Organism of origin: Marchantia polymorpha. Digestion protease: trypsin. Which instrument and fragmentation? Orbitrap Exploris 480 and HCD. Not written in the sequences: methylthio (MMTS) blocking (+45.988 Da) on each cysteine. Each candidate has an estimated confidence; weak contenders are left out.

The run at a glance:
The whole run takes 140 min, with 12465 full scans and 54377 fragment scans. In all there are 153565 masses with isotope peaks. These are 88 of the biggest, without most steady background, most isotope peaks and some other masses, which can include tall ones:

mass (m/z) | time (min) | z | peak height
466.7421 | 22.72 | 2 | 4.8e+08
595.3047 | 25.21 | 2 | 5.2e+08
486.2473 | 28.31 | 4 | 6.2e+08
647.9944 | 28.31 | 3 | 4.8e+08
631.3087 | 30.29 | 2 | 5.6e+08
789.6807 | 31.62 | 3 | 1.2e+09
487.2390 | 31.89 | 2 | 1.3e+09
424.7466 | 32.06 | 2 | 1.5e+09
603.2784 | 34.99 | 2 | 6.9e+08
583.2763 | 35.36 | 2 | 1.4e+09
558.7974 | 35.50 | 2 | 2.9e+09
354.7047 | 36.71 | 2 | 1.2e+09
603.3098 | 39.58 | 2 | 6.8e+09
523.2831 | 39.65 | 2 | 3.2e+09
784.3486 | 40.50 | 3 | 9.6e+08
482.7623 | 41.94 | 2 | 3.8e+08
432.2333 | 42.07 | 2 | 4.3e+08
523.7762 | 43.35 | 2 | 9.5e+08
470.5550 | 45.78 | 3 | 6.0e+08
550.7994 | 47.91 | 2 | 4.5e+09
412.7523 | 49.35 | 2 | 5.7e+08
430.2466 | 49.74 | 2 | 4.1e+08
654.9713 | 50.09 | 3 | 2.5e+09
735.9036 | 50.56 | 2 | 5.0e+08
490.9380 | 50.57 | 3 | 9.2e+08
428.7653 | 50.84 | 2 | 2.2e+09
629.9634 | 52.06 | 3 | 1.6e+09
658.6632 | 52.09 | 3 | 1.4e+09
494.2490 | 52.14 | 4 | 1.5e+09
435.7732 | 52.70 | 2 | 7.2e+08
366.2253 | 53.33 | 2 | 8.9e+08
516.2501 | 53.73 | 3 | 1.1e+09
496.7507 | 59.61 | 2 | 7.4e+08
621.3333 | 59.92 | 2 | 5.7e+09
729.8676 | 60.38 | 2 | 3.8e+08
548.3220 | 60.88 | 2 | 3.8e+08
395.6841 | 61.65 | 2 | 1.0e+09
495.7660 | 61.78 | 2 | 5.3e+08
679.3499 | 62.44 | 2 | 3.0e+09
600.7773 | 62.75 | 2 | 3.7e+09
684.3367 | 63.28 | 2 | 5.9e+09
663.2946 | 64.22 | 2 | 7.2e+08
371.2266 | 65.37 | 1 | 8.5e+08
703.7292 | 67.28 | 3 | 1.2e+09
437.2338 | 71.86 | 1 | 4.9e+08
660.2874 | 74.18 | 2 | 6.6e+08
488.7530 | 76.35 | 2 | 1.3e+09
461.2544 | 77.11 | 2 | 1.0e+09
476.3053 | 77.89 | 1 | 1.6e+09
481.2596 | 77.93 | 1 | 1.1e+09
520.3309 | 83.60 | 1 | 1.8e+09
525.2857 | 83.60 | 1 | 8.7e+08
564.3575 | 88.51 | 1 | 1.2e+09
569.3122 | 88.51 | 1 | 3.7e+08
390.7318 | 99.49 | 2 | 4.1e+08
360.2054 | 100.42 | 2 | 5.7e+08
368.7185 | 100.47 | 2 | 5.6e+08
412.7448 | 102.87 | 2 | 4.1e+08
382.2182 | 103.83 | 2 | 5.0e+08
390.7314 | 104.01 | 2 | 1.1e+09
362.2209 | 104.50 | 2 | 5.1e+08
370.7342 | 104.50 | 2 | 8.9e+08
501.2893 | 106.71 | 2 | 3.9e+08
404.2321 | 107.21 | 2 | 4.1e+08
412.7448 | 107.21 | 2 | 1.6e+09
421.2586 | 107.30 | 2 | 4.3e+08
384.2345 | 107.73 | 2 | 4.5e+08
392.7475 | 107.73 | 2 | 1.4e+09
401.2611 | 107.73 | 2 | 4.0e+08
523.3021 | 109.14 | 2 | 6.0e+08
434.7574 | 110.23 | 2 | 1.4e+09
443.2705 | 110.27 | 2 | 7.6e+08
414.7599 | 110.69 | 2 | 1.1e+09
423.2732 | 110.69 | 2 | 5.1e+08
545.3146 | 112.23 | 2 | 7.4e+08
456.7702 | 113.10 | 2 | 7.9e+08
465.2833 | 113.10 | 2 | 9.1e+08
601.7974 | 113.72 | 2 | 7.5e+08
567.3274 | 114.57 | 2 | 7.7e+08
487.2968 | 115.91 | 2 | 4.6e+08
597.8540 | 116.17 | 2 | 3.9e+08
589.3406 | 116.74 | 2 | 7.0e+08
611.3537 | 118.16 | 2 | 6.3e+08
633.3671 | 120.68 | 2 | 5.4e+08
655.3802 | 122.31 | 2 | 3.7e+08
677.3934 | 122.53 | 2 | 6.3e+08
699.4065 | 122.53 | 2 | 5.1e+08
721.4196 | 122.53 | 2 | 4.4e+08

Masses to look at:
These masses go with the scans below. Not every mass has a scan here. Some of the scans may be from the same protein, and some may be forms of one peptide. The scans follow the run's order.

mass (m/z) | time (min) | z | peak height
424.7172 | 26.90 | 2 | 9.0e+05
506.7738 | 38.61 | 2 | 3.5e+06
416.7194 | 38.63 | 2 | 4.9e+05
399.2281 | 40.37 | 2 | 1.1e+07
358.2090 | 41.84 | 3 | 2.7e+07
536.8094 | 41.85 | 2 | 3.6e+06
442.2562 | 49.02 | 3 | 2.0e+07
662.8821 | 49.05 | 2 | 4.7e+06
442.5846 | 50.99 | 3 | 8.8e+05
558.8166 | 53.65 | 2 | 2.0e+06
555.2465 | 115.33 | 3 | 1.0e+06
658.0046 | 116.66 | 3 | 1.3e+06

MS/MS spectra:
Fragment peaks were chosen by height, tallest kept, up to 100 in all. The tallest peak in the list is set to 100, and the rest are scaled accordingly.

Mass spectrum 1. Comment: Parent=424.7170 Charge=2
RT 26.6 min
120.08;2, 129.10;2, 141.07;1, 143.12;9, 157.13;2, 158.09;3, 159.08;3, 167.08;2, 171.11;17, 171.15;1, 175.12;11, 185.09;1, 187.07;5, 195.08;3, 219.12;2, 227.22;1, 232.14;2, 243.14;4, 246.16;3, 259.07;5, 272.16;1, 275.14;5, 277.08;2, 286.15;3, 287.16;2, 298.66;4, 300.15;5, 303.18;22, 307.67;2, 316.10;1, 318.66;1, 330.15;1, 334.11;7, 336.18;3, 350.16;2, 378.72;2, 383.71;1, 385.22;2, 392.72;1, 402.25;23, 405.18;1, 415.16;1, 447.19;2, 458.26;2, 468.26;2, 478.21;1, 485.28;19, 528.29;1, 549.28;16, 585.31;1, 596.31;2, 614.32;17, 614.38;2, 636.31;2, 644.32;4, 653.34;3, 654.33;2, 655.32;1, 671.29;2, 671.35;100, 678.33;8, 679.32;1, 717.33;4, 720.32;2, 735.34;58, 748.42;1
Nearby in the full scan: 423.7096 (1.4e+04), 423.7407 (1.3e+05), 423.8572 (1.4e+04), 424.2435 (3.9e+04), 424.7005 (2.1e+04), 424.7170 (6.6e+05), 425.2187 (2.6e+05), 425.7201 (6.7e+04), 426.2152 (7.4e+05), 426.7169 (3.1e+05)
Peaks accounted for: 143.12 a2+, 158.09 y1-NH3+, 159.08 GE-CO internal, 171.11 b2+, 175.12 y1+, 187.07 GE internal, 243.14 y5-CH4SO++, 246.16 y2+, 259.07 EM[+15.9949]-H2O internal, 272.16 a3+, 275.14 y5++, 277.08 EM[+15.9949] internal, 286.15 y3-NH3+, 300.15 b3+, 303.18 y3+, 316.10 GEM[+15.9949]-H2O internal, 334.11 GEM[+15.9949] internal, 385.22 y4-NH3+, 392.72 precursor-CH4SO++, 402.25 y4+, 447.19 b4+, 485.28 y5-CH4SO+, 549.28 y5+, 614.32 y6-CH4SO+, 671.35 y7-CH4SO+, 678.33 y6+, 717.33 y7-H2O+, 735.34 y7+
Top candidate: IGEM[+15.9949]VGAR (99%)
Source protein: Nucleolar protein 56 (AXG93_2415s1090, A0A176VUP9)

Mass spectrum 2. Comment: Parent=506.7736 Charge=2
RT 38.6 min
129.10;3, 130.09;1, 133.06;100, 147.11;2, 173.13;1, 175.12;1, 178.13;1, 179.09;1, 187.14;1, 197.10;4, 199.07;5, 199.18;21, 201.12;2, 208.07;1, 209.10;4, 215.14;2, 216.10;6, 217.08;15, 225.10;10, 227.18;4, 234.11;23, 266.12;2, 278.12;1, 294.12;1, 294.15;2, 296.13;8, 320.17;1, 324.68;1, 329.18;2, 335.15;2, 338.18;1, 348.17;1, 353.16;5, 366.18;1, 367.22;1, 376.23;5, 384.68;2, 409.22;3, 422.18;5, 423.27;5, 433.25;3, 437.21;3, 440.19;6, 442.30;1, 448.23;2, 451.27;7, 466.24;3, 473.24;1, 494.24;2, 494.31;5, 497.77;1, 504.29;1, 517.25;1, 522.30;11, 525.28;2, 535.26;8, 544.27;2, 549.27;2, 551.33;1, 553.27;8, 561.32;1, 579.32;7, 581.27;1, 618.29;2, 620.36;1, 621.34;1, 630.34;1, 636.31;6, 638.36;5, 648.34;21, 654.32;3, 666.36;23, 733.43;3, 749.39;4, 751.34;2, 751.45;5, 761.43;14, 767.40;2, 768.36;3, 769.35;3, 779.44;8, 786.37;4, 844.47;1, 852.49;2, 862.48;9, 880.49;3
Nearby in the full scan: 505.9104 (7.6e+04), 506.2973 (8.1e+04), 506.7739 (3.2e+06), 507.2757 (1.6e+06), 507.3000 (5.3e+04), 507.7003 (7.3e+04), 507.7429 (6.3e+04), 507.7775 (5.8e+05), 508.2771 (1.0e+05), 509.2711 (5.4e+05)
Peaks accounted for: 133.06 y1+, 173.13 IS-CO internal, 187.14 LT-CO internal, 197.10 SH-CO internal, 199.18 a2+, 201.12 IS internal, 209.10 HA internal, 215.14 LT internal, 216.10 y2-H2O+, 217.08 y2-NH3+, 225.10 SH internal, 227.18 b2+, 234.11 y2+, 266.12 HAG internal, 278.12 SHA-H2O internal, 296.13 SHA internal, 320.17 ISH-H2O internal, 324.68 b7-H2O++, 329.18 y3-H2O+, 338.18 ISH internal, 353.16 SHAG internal, 384.68 y8-H2O++, 409.22 ISHA internal, 423.27 a4+, 433.25 b4-H2O+, 451.27 b4+, 473.24 y5-H2O+, 494.31 a5+, 497.77 precursor-H2O++, 504.29 b5-H2O+, 522.30 b5+, 544.27 y6-H2O+, 551.33 a6+, 561.32 b6-H2O+, 579.32 b6+, 638.36 a7+, 648.34 b7-H2O+, 666.36 b7+, 751.45 a8+, 761.43 b8-H2O+, 768.36 y8-H2O+, 769.35 y8-NH3+, 779.44 b8+, 786.37 y8+, 852.49 a9+, 862.48 b9-H2O+, 880.49 b9+
Top candidate: LISHAGSLTN (99%)
Source protein: Nucleolar protein 56 (AXG93_2415s1090, A0A176VUP9)

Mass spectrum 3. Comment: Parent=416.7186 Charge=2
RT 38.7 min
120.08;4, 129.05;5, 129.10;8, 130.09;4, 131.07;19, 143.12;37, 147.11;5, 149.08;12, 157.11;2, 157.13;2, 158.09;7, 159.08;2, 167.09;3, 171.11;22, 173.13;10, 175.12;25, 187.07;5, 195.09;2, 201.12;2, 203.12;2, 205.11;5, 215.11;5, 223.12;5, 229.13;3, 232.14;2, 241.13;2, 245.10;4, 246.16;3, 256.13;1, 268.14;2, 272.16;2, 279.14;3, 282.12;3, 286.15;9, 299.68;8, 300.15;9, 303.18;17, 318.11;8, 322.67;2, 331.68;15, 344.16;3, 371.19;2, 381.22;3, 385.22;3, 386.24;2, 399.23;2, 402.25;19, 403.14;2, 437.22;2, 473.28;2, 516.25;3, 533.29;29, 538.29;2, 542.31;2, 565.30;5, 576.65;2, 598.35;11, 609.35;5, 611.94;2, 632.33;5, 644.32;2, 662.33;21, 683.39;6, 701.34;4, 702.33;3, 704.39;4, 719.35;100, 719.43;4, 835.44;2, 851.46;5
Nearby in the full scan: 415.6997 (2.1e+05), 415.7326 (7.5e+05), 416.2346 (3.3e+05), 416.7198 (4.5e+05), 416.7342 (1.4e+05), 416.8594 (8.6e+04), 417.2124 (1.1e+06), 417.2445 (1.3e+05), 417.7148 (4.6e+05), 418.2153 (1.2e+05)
Relative to scan 1, this peptide measures about 16.00 Da lighter. Recurring here: scan 1's b2+, b3+, y1+, y2+, y3+ and y4+. Moved by the same mass: that scan's y5+ to 533.29, y6+ to 662.33, y7+ to 719.35.
Peaks accounted for: 143.12 a2+, 157.11 y1-H2O+, 158.09 y1-NH3+, 159.08 GE-CO internal, 171.11 b2+, 175.12 y1+, 187.07 GE internal, 229.13 y2-NH3+, 246.16 y2+, 272.16 a3+, 286.15 y3-NH3+, 300.15 b3+, 303.18 y3+, 318.11 GEM internal, 385.22 y4-NH3+, 402.25 y4+, 516.25 y5-NH3+, 533.29 y5+, 662.33 y6+, 701.34 y7-H2O+, 702.33 y7-NH3+, 719.35 y7+
Top candidate: IGEMVGAR (99%)
Source protein: Nucleolar protein 56 (AXG93_2415s1090, A0A176VUP9)

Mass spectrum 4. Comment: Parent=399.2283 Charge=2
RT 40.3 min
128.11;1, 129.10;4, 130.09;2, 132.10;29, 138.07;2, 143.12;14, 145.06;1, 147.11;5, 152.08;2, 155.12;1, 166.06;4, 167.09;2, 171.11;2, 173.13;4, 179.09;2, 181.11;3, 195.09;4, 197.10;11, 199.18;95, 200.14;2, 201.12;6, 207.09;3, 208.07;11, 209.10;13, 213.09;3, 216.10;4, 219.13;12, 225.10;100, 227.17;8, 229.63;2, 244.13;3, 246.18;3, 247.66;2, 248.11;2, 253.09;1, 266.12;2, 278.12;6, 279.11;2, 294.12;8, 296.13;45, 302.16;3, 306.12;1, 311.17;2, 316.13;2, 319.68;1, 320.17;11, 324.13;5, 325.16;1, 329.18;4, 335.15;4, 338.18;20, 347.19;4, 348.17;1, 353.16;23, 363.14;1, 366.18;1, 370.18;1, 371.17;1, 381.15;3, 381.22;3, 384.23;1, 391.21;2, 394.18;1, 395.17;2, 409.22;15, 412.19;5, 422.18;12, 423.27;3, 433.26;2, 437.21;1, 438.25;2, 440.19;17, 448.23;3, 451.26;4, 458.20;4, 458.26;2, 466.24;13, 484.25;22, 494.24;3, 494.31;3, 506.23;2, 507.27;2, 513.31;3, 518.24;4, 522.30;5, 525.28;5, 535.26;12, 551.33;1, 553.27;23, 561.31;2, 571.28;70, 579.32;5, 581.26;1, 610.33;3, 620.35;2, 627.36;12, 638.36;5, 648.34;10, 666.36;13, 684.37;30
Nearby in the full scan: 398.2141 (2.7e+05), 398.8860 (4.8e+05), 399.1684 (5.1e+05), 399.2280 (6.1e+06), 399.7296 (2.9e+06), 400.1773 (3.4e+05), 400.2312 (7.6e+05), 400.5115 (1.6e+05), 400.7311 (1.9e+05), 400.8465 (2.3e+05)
Relative to scan 2, the neutral mass is about 215.09 Da lighter. Shared peaks include scan 2's b2+, b4+, b5+, b6+ and b7+. Moved by the same mass: that scan's y8+ to 571.28 (y6+ here).
Peaks accounted for: 132.10 y1+, 145.06 GS internal, 181.11 HA-CO internal, 197.10 SH-CO internal, 199.18 a2+, 201.12 y2-H2O+, 207.09 SH-H2O internal, 209.10 HA internal, 216.10 AGS internal, 219.13 y2+, 225.10 SH internal, 227.17 b2+, 266.12 HAG internal, 278.12 SHA-H2O internal, 296.13 SHA internal, 320.17 ISH-H2O internal, 329.18 y4-H2O+, 338.18 ISH internal, 347.19 y4+, 353.16 SHAG internal, 409.22 ISHA internal, 423.27 a4+, 433.26 b4-H2O+, 451.26 b4+, 466.24 y5-H2O+, 484.25 y5+, 494.31 a5+, 522.30 b5+, 551.33 a6+, 553.27 y6-H2O+, 561.31 b6-H2O+, 571.28 y6+, 579.32 b6+, 638.36 a7+, 648.34 b7-H2O+, 666.36 b7+, 684.37 y7+
Top candidate: LISHAGSL (99%)
Source protein: Nucleolar protein 56 (AXG93_2415s1090, A0A176VUP9)

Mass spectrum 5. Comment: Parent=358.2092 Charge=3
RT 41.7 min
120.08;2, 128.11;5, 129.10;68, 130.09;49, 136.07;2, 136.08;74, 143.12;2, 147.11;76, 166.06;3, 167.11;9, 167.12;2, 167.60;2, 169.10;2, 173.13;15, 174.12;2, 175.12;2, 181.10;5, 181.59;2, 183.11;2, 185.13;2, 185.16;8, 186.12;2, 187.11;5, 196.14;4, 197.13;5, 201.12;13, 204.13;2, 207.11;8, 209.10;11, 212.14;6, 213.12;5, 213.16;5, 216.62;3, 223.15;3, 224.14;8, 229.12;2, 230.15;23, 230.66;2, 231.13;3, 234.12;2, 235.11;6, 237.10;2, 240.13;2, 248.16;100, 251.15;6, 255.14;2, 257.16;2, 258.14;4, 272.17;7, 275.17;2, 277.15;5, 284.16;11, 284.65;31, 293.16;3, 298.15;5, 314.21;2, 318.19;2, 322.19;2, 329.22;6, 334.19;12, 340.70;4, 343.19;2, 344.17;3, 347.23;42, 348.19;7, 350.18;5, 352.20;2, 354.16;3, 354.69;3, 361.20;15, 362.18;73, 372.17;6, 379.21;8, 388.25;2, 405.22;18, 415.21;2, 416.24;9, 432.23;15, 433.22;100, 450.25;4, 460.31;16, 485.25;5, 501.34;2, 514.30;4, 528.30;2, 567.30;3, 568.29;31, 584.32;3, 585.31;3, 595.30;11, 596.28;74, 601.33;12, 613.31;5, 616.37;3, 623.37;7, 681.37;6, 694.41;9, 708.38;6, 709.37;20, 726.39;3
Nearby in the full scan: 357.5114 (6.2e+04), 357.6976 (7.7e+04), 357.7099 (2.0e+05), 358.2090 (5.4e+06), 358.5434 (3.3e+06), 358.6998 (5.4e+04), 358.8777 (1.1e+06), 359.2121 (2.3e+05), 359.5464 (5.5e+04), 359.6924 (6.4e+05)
Peaks accounted for: 129.10 y1-H2O+, 130.09 y1-NH3+, 136.08 imm. Y, 147.11 y1+, 173.13 VT-CO internal, 174.12 y3++, 181.10 b3-H2O++, 181.59 b3-NH3++, 183.11 VT-H2O internal, 185.16 LV-CO internal, 201.12 VT internal, 207.11 AY-CO internal, 209.10 HA internal, 213.16 LV internal, 216.62 b4-H2O++, 223.15 LH-CO internal, 224.14 b2-H2O+, 230.15 y2-H2O+, 230.66 y4++, 231.13 y2-NH3+, 235.11 AY internal, 248.16 y2+, 251.15 LH internal, 277.15 YL internal, 298.15 b5-H2O++, 314.21 LVT internal, 322.19 LHA internal, 329.22 y3-H2O+, 347.23 y3+, 348.19 AYL internal, 352.20 precursor-H2O+++, 354.69 b6-H2O++, 361.20 b3-H2O+, 362.18 b3-NH3+, 372.17 HAY internal, 379.21 b3+, 416.24 y7++, 432.23 b4-H2O+, 433.22 b4-NH3+, 450.25 b4+, 460.31 y4+, 485.25 LHAY internal, 585.31 a5+, 595.30 b5-H2O+, 596.28 b5-NH3+, 613.31 b5+, 623.37 y5+, 694.41 y6+, 708.38 b6-H2O+, 709.37 b6-NH3+, 726.39 b6+
Top candidate: QLHAYLVTK (99%)
Source protein: Nucleolar protein 56 (AXG93_2415s1090, A0A176VUP9)

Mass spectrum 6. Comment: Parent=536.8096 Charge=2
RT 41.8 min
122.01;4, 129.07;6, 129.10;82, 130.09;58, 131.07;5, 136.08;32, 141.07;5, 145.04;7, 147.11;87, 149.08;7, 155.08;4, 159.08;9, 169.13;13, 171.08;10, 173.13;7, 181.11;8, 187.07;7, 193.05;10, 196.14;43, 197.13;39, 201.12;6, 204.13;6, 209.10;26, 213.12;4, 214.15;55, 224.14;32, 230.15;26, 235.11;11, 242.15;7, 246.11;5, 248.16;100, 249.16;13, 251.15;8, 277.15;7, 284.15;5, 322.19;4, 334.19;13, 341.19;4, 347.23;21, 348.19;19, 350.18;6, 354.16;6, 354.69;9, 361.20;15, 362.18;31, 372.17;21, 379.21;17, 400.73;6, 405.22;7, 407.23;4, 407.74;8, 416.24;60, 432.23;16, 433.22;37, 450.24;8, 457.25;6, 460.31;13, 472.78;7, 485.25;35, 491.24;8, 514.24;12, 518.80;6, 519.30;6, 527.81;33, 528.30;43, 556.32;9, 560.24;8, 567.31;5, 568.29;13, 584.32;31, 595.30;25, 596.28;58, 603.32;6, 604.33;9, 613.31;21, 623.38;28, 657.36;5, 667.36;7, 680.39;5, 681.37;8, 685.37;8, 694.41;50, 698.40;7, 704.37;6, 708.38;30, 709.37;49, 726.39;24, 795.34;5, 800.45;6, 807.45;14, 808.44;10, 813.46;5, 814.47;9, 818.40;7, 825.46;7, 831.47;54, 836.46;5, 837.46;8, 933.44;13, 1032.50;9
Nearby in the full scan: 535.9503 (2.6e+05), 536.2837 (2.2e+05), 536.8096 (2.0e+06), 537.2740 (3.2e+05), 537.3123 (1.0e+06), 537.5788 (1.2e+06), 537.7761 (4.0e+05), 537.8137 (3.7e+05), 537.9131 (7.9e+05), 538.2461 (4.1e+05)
The same neutral mass as scan 5, at another charge and at about the same time. The peaks in common include that scan's b6+, y1+, y2+, y3+, y4+, y5+, y6+ and y7++.
Peaks accounted for: 129.10 y1-H2O+, 130.09 y1-NH3+, 136.08 imm. Y, 147.11 y1+, 173.13 VT-CO internal, 181.11 HA-CO internal, 201.12 VT internal, 209.10 HA internal, 214.15 a2+, 224.14 b2-H2O+, 230.15 y2-H2O+, 235.11 AY internal, 242.15 b2+, 248.16 y2+, 249.16 YL-CO internal, 251.15 LH internal, 277.15 YL internal, 322.19 LHA internal, 347.23 y3+, 348.19 AYL internal, 354.69 b6-H2O++, 361.20 b3-H2O+, 362.18 b3-NH3+, 372.17 HAY internal, 379.21 b3+, 407.23 y7-H2O++, 416.24 y7++, 432.23 b4-H2O+, 433.22 b4-NH3+, 450.24 b4+, 460.31 y4+, 472.78 y8++, 485.25 LHAY internal, 527.81 precursor-H2O++, 528.30 precursor-NH3++, 595.30 b5-H2O+, 596.28 b5-NH3+, 613.31 b5+, 623.38 y5+, 694.41 y6+, 698.40 a6+, 708.38 b6-H2O+, 709.37 b6-NH3+, 726.39 b6+, 807.45 b7-H2O+, 808.44 b7-NH3+, 813.46 y7-H2O+, 825.46 b7+, 831.47 y7+
Top candidate: QLHAYLVTK (99%)
Source protein: Nucleolar protein 56 (AXG93_2415s1090, A0A176VUP9)

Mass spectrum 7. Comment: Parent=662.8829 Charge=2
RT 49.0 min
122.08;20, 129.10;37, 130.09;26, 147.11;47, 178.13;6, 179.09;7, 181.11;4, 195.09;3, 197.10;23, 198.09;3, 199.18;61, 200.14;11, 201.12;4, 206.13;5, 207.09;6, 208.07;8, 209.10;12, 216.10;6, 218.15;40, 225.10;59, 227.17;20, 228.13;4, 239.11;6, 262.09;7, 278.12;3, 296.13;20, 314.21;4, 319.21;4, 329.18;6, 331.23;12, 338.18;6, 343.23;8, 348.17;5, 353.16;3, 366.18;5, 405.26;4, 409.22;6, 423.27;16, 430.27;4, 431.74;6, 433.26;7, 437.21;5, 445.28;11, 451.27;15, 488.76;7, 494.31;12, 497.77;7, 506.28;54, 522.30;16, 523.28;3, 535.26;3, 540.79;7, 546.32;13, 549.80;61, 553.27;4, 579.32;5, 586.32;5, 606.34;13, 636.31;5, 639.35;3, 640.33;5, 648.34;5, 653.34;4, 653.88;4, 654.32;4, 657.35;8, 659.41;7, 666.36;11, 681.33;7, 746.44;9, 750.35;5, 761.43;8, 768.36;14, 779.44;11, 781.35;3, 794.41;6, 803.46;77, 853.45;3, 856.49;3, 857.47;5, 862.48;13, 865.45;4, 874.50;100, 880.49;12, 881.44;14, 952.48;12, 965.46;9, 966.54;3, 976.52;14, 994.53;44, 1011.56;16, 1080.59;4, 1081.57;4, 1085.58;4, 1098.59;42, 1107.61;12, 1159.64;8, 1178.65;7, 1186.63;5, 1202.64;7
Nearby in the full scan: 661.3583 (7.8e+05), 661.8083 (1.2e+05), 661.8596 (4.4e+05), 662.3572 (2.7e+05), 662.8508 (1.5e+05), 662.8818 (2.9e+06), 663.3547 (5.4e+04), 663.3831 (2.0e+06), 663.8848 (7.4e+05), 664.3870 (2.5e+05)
Against scan 2, the neutral mass is about 312.22 Da heavier. Shared peaks include that scan's b2+, b4+, b5+, b6+, b7+, b8+ and b9+. Shifted by that mass: scan 2's y1+ to 445.28 (y4+ here), y2+ to 546.32 (y5+ here), y8+ to 1098.59 (y11+ here).
Peaks accounted for: 129.10 y1-H2O+, 130.09 y1-NH3+, 147.11 y1+, 181.11 HA-CO internal, 197.10 SH-CO internal, 198.09 TN-H2O internal, 199.18 a2+, 200.14 y2-H2O+, 201.12 y2-NH3+, 207.09 SH-H2O internal, 209.10 HA internal, 216.10 TN internal, 218.15 y2+, 225.10 SH internal, 227.17 b2+, 228.13 NL internal, 278.12 SHA-H2O internal, 296.13 SHA internal, 314.21 b3+, 329.18 LTN internal, 331.23 y3+, 338.18 ISH internal, 353.16 SHAG internal, 409.22 ISHA internal, 423.27 a4+, 431.74 b9-H2O++, 433.26 b4-H2O+, 445.28 y4+, 451.27 b4+, 488.76 b10-H2O++, 494.31 a5+, 497.77 b10++, 506.28 y10++, 522.30 b5+, 540.79 y11-H2O++, 546.32 y5+, 549.80 y11++, 579.32 b6+, 606.34 y12++, 648.34 b7-H2O+, 653.88 precursor-H2O++, 659.41 y6+, 666.36 b7+, 746.44 y7+, 761.43 b8-H2O+, 779.44 b8+, 803.46 y8+, 856.49 y9-H2O+, 857.47 y9-NH3+, 862.48 b9-H2O+, 874.50 y9+, 880.49 b9+, 966.54 a10+, 976.52 b10-H2O+, 994.53 b10+, 1011.56 y10+, 1098.59 y11+, 1107.61 b11+, 1178.65 b12+
Top candidate: LISHAGSLTNLAK (99%)
Source protein: Nucleolar protein 56 (AXG93_2415s1090, A0A176VUP9)
Likely interfering peptide: HTEDGLQLSPVK/2 at m/z 662.35, with 239.11 b2+, 343.23 y3+, 430.27 y4+, 781.35 b7+, 1085.58 y10+, 1186.63 y11+

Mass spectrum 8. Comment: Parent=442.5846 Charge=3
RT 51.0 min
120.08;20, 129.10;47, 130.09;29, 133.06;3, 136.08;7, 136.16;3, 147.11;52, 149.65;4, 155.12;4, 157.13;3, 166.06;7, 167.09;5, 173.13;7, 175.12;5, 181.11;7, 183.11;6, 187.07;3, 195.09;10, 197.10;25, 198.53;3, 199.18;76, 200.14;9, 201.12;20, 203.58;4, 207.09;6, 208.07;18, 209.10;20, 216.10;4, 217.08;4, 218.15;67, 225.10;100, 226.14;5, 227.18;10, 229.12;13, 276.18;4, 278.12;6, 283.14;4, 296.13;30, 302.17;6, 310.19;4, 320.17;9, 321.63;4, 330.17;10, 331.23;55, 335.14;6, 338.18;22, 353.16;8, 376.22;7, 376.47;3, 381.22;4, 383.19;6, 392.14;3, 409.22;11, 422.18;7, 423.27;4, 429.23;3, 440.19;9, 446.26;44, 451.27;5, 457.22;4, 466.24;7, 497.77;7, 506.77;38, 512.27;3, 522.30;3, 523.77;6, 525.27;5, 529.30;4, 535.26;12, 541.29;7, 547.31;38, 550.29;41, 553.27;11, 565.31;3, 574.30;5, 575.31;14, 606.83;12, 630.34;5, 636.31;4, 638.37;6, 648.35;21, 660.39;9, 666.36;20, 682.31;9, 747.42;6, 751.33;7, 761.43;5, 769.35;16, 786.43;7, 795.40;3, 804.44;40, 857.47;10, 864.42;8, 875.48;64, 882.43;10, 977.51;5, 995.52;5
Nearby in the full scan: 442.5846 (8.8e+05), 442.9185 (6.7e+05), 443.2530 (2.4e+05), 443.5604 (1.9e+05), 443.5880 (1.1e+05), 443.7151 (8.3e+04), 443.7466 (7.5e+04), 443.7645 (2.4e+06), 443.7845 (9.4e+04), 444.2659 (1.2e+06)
Against scan 7, this peptide measures about 0.98 Da heavier. The peaks in common include scan 7's b2+, b4+, b5+, b7+, y1+, y2+ and y3+. Moved by the same mass: that scan's b10+ to 995.52, y4+ to 446.26, y5+ to 547.31, y6+ to 660.39, y7+ to 747.42.
Peaks accounted for: 129.10 y1-H2O+, 130.09 y1-NH3+, 147.11 y1+, 181.11 HA-CO internal, 197.10 SH-CO internal, 199.18 a2+, 200.14 y2-H2O+, 201.12 y2-NH3+, 207.09 SH-H2O internal, 209.10 HA internal, 216.10 AGS internal, 217.08 TN[+0.9840] internal, 218.15 y2+, 225.10 SH internal, 226.14 b4++, 227.18 b2+, 229.12 N[+0.9840]L internal, 278.12 SHA-H2O internal, 296.13 SHA internal, 302.17 SLT internal, 320.17 ISH-H2O internal, 330.17 LTN[+0.9840] internal, 331.23 y3+, 338.18 ISH internal, 353.16 SHAG internal, 381.22 b8-H2O++, 409.22 ISHA internal, 423.27 a4+, 429.23 y4-NH3+, 446.26 y4+, 451.27 b4+, 497.77 y10-H2O++, 506.77 y10++, 522.30 b5+, 529.30 y5-H2O+, 541.29 y11-H2O++, 547.31 y5+, 550.29 y11++, 606.83 y12++, 638.37 a7+, 648.35 b7-H2O+, 660.39 y6+, 666.36 b7+, 747.42 y7+, 761.43 b8-H2O+, 786.43 y8-H2O+, 804.44 y8+, 857.47 y9-H2O+, 875.48 y9+, 977.51 b10-H2O+, 995.52 b10+
Top candidate: LISHAGSLTN[+0.9840]LAK (99%)
Source protein: Nucleolar protein 56 (AXG93_2415s1090, A0A176VUP9)

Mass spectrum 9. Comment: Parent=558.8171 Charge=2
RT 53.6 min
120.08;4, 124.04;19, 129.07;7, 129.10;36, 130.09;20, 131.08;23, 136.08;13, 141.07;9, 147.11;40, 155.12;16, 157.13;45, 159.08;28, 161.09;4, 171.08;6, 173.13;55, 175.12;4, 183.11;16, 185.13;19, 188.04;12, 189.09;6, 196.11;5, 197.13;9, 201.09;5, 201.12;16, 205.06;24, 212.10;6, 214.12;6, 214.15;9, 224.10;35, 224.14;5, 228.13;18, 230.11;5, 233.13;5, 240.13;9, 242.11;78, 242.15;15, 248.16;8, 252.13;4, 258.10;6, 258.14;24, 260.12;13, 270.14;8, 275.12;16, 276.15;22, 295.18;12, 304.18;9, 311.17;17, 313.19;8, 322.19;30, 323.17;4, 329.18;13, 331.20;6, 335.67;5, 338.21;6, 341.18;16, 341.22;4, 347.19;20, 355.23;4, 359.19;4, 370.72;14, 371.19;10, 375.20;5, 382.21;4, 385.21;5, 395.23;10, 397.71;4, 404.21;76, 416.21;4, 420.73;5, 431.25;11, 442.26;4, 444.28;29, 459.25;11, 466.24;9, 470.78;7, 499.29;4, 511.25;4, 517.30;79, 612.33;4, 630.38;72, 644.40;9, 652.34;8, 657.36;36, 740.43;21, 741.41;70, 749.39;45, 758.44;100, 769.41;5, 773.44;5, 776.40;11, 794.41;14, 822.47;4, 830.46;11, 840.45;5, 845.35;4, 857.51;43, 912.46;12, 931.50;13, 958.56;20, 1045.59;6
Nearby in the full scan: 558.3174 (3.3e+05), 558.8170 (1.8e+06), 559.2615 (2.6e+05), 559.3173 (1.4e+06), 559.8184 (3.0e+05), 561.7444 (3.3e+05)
Peaks accounted for: 129.07 GA internal, 129.10 y1-H2O+, 130.09 y1-NH3+, 131.08 a2+, 141.07 b2-H2O+, 147.11 y1+, 159.08 b2+, 161.09 ST-CO internal, 171.08 ST-H2O internal, 173.13 TV-CO internal, 183.11 TV-H2O internal, 189.09 ST internal, 201.09 AE internal, 201.12 TV internal, 214.15 QI-CO internal, 228.13 VQ internal, 242.11 b3-H2O+, 242.15 QI internal, 258.14 y2-H2O+, 260.12 b3+, 276.15 y2+, 329.18 y3-H2O+, 331.20 a4+, 341.18 b4-H2O+, 341.22 VQI internal, 347.19 y3+, 355.23 QIL internal, 359.19 b4+, 370.72 y7-H2O++, 371.19 LGAE internal, 404.21 y4+, 416.21 STVQ internal, 442.26 TVQI internal, 470.78 y9-H2O++, 499.29 y5-H2O+, 517.30 y5+, 630.38 y6+, 740.43 y7-H2O+, 741.41 y7-NH3+, 758.44 y7+, 857.51 y8+, 958.56 y9+, 1045.59 y10+
Top candidate: ASTVQILGAEK (99%)
Source protein: Nucleolar protein 56 (AXG93_2415s1090, A0A176VUP9)

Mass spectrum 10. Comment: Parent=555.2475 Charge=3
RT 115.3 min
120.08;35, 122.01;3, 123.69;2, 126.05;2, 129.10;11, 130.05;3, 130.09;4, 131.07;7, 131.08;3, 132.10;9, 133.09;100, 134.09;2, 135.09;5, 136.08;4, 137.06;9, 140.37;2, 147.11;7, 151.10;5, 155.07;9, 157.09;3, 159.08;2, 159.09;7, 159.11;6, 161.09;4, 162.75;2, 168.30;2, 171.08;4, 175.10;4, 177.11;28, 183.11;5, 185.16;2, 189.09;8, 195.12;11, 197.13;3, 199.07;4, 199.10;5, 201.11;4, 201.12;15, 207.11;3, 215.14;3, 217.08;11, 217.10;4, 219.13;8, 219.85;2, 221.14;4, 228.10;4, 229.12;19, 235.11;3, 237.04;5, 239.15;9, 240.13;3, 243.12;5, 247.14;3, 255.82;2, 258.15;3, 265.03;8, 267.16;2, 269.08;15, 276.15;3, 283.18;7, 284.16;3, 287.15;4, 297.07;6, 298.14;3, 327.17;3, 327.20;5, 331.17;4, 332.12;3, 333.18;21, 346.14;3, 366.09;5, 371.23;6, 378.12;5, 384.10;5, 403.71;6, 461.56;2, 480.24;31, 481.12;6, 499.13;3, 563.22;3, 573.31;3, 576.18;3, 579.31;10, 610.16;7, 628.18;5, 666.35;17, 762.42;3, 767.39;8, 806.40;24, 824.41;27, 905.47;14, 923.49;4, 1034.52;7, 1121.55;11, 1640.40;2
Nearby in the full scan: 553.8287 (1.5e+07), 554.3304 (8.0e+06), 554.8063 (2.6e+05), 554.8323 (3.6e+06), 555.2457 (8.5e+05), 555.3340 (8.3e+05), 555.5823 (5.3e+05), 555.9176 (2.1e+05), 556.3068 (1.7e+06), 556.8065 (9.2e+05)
Peaks accounted for: 120.08 imm. F, 129.10 y1-H2O+, 130.09 y1-NH3+, 147.11 y1+, 201.12 a2+, 229.12 b2+, 258.15 y2-H2O+, 276.15 y2+, 333.18 y3+, 366.09 CFS-H2O internal, 378.12 b3+, 384.10 CFS internal, 403.71 y8-H2O++, 480.24 y4+, 499.13 DCFS internal, 579.31 y5+, 666.35 y6+, 767.39 y7+, 806.40 y8-H2O+, 824.41 y8+, 905.47 y9-H2O+, 923.49 y9+, 1034.52 y10-H2O+, 1121.55 y11-H2O+
Top candidate: IDCFSEVGTSVFGEK (99%)
Source protein: Nucleolar protein 56 (AXG93_2415s1090, A0A176VUP9)

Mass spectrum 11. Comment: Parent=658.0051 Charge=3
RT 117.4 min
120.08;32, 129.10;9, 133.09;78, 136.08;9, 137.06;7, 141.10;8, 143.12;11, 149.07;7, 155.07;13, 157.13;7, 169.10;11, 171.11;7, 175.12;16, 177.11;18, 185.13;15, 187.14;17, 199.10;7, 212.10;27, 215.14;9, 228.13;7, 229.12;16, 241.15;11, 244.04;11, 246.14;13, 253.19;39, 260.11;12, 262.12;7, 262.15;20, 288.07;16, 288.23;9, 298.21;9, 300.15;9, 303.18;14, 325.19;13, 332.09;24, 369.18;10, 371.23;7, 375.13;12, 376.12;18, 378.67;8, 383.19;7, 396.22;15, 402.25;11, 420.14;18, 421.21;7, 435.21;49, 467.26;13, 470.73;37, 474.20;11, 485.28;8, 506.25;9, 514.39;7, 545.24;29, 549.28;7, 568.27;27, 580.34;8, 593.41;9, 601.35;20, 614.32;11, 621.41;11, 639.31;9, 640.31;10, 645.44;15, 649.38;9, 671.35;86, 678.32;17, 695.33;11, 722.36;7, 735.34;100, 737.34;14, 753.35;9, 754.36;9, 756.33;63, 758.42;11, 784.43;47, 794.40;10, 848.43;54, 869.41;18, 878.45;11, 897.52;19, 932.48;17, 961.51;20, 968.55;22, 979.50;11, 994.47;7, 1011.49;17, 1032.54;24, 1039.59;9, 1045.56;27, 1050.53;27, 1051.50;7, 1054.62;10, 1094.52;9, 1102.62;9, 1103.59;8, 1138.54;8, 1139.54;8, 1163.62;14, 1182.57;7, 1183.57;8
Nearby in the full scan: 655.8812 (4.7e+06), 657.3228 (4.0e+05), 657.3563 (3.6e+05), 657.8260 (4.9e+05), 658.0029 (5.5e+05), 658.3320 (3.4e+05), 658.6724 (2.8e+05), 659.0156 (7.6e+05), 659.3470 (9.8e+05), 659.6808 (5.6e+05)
Relative to scan 1, this peptide measures about 1123.57 Da heavier. The peaks in common include that scan's y1+, y3+, y4+, y5+, y6+ and y7+.
Peaks accounted for: 175.12 y1+, 228.13 VGA internal, 260.11 b2+, 298.21 ALI internal, 300.15 IGE internal, 303.18 y3+, 325.19 PNL internal, 375.13 b3+, 383.19 DVAP internal, 396.22 APNL internal, 402.25 y4+, 467.26 PNLAA internal, 474.20 b4+, 485.28 y5-CH4SO+, 545.24 b5+, 549.28 y5+, 580.34 PNLAAL internal, 614.32 y18+++, 671.35 y7-CH4SO+, 678.32 y6+, 735.34 y7+, 756.33 b7+, 784.43 y8-CH4SO+, 848.43 y8+, 869.41 b8+, 897.52 y9-CH4SO+, 961.51 y9+, 968.55 y10-CH4SO+, 994.47 b10-NH3+, 1011.49 b10+, 1032.54 y10+, 1039.59 y11-CH4SO+, 1103.59 y11+
Top candidate: MQDVAPNLAALIGEM[+15.9949]VGAR (99%)
Source protein: Nucleolar protein 56 (AXG93_2415s1090, A0A176VUP9)

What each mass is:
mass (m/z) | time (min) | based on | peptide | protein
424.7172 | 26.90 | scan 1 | IGEM[+15.9949]VGAR | Nucleolar protein 56 (A0A176VUP9)
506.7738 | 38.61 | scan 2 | LISHAGSLTN | Nucleolar protein 56 (A0A176VUP9)
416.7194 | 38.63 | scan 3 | IGEMVGAR | Nucleolar protein 56 (A0A176VUP9)
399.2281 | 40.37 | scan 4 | LISHAGSL | Nucleolar protein 56 (A0A176VUP9)
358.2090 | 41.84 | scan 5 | QLHAYLVTK | Nucleolar protein 56 (A0A176VUP9)
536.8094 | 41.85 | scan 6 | QLHAYLVTK | Nucleolar protein 56 (A0A176VUP9)
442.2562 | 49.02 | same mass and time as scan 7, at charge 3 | LISHAGSLTNLAK | Nucleolar protein 56 (A0A176VUP9)
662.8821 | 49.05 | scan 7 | LISHAGSLTNLAK | Nucleolar protein 56 (A0A176VUP9)
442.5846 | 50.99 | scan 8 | LISHAGSLTN[+0.9840]LAK | Nucleolar protein 56 (A0A176VUP9)
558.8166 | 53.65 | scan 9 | ASTVQILGAEK | Nucleolar protein 56 (A0A176VUP9)
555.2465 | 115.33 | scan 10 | IDCFSEVGTSVFGEK | Nucleolar protein 56 (A0A176VUP9)
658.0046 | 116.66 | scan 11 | MQDVAPNLAALIGEM[+15.9949]VGAR | Nucleolar protein 56 (A0A176VUP9)

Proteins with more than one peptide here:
- Scans 1, 2, 3, 4, 5, 6, 7, 8, 9, 10 and 11: 8 peptides of Nucleolar protein 56 (AXG93_2415s1090, A0A176VUP9). These scans cover residues 327-367, 370-380 and 429-443 of its 618 residues.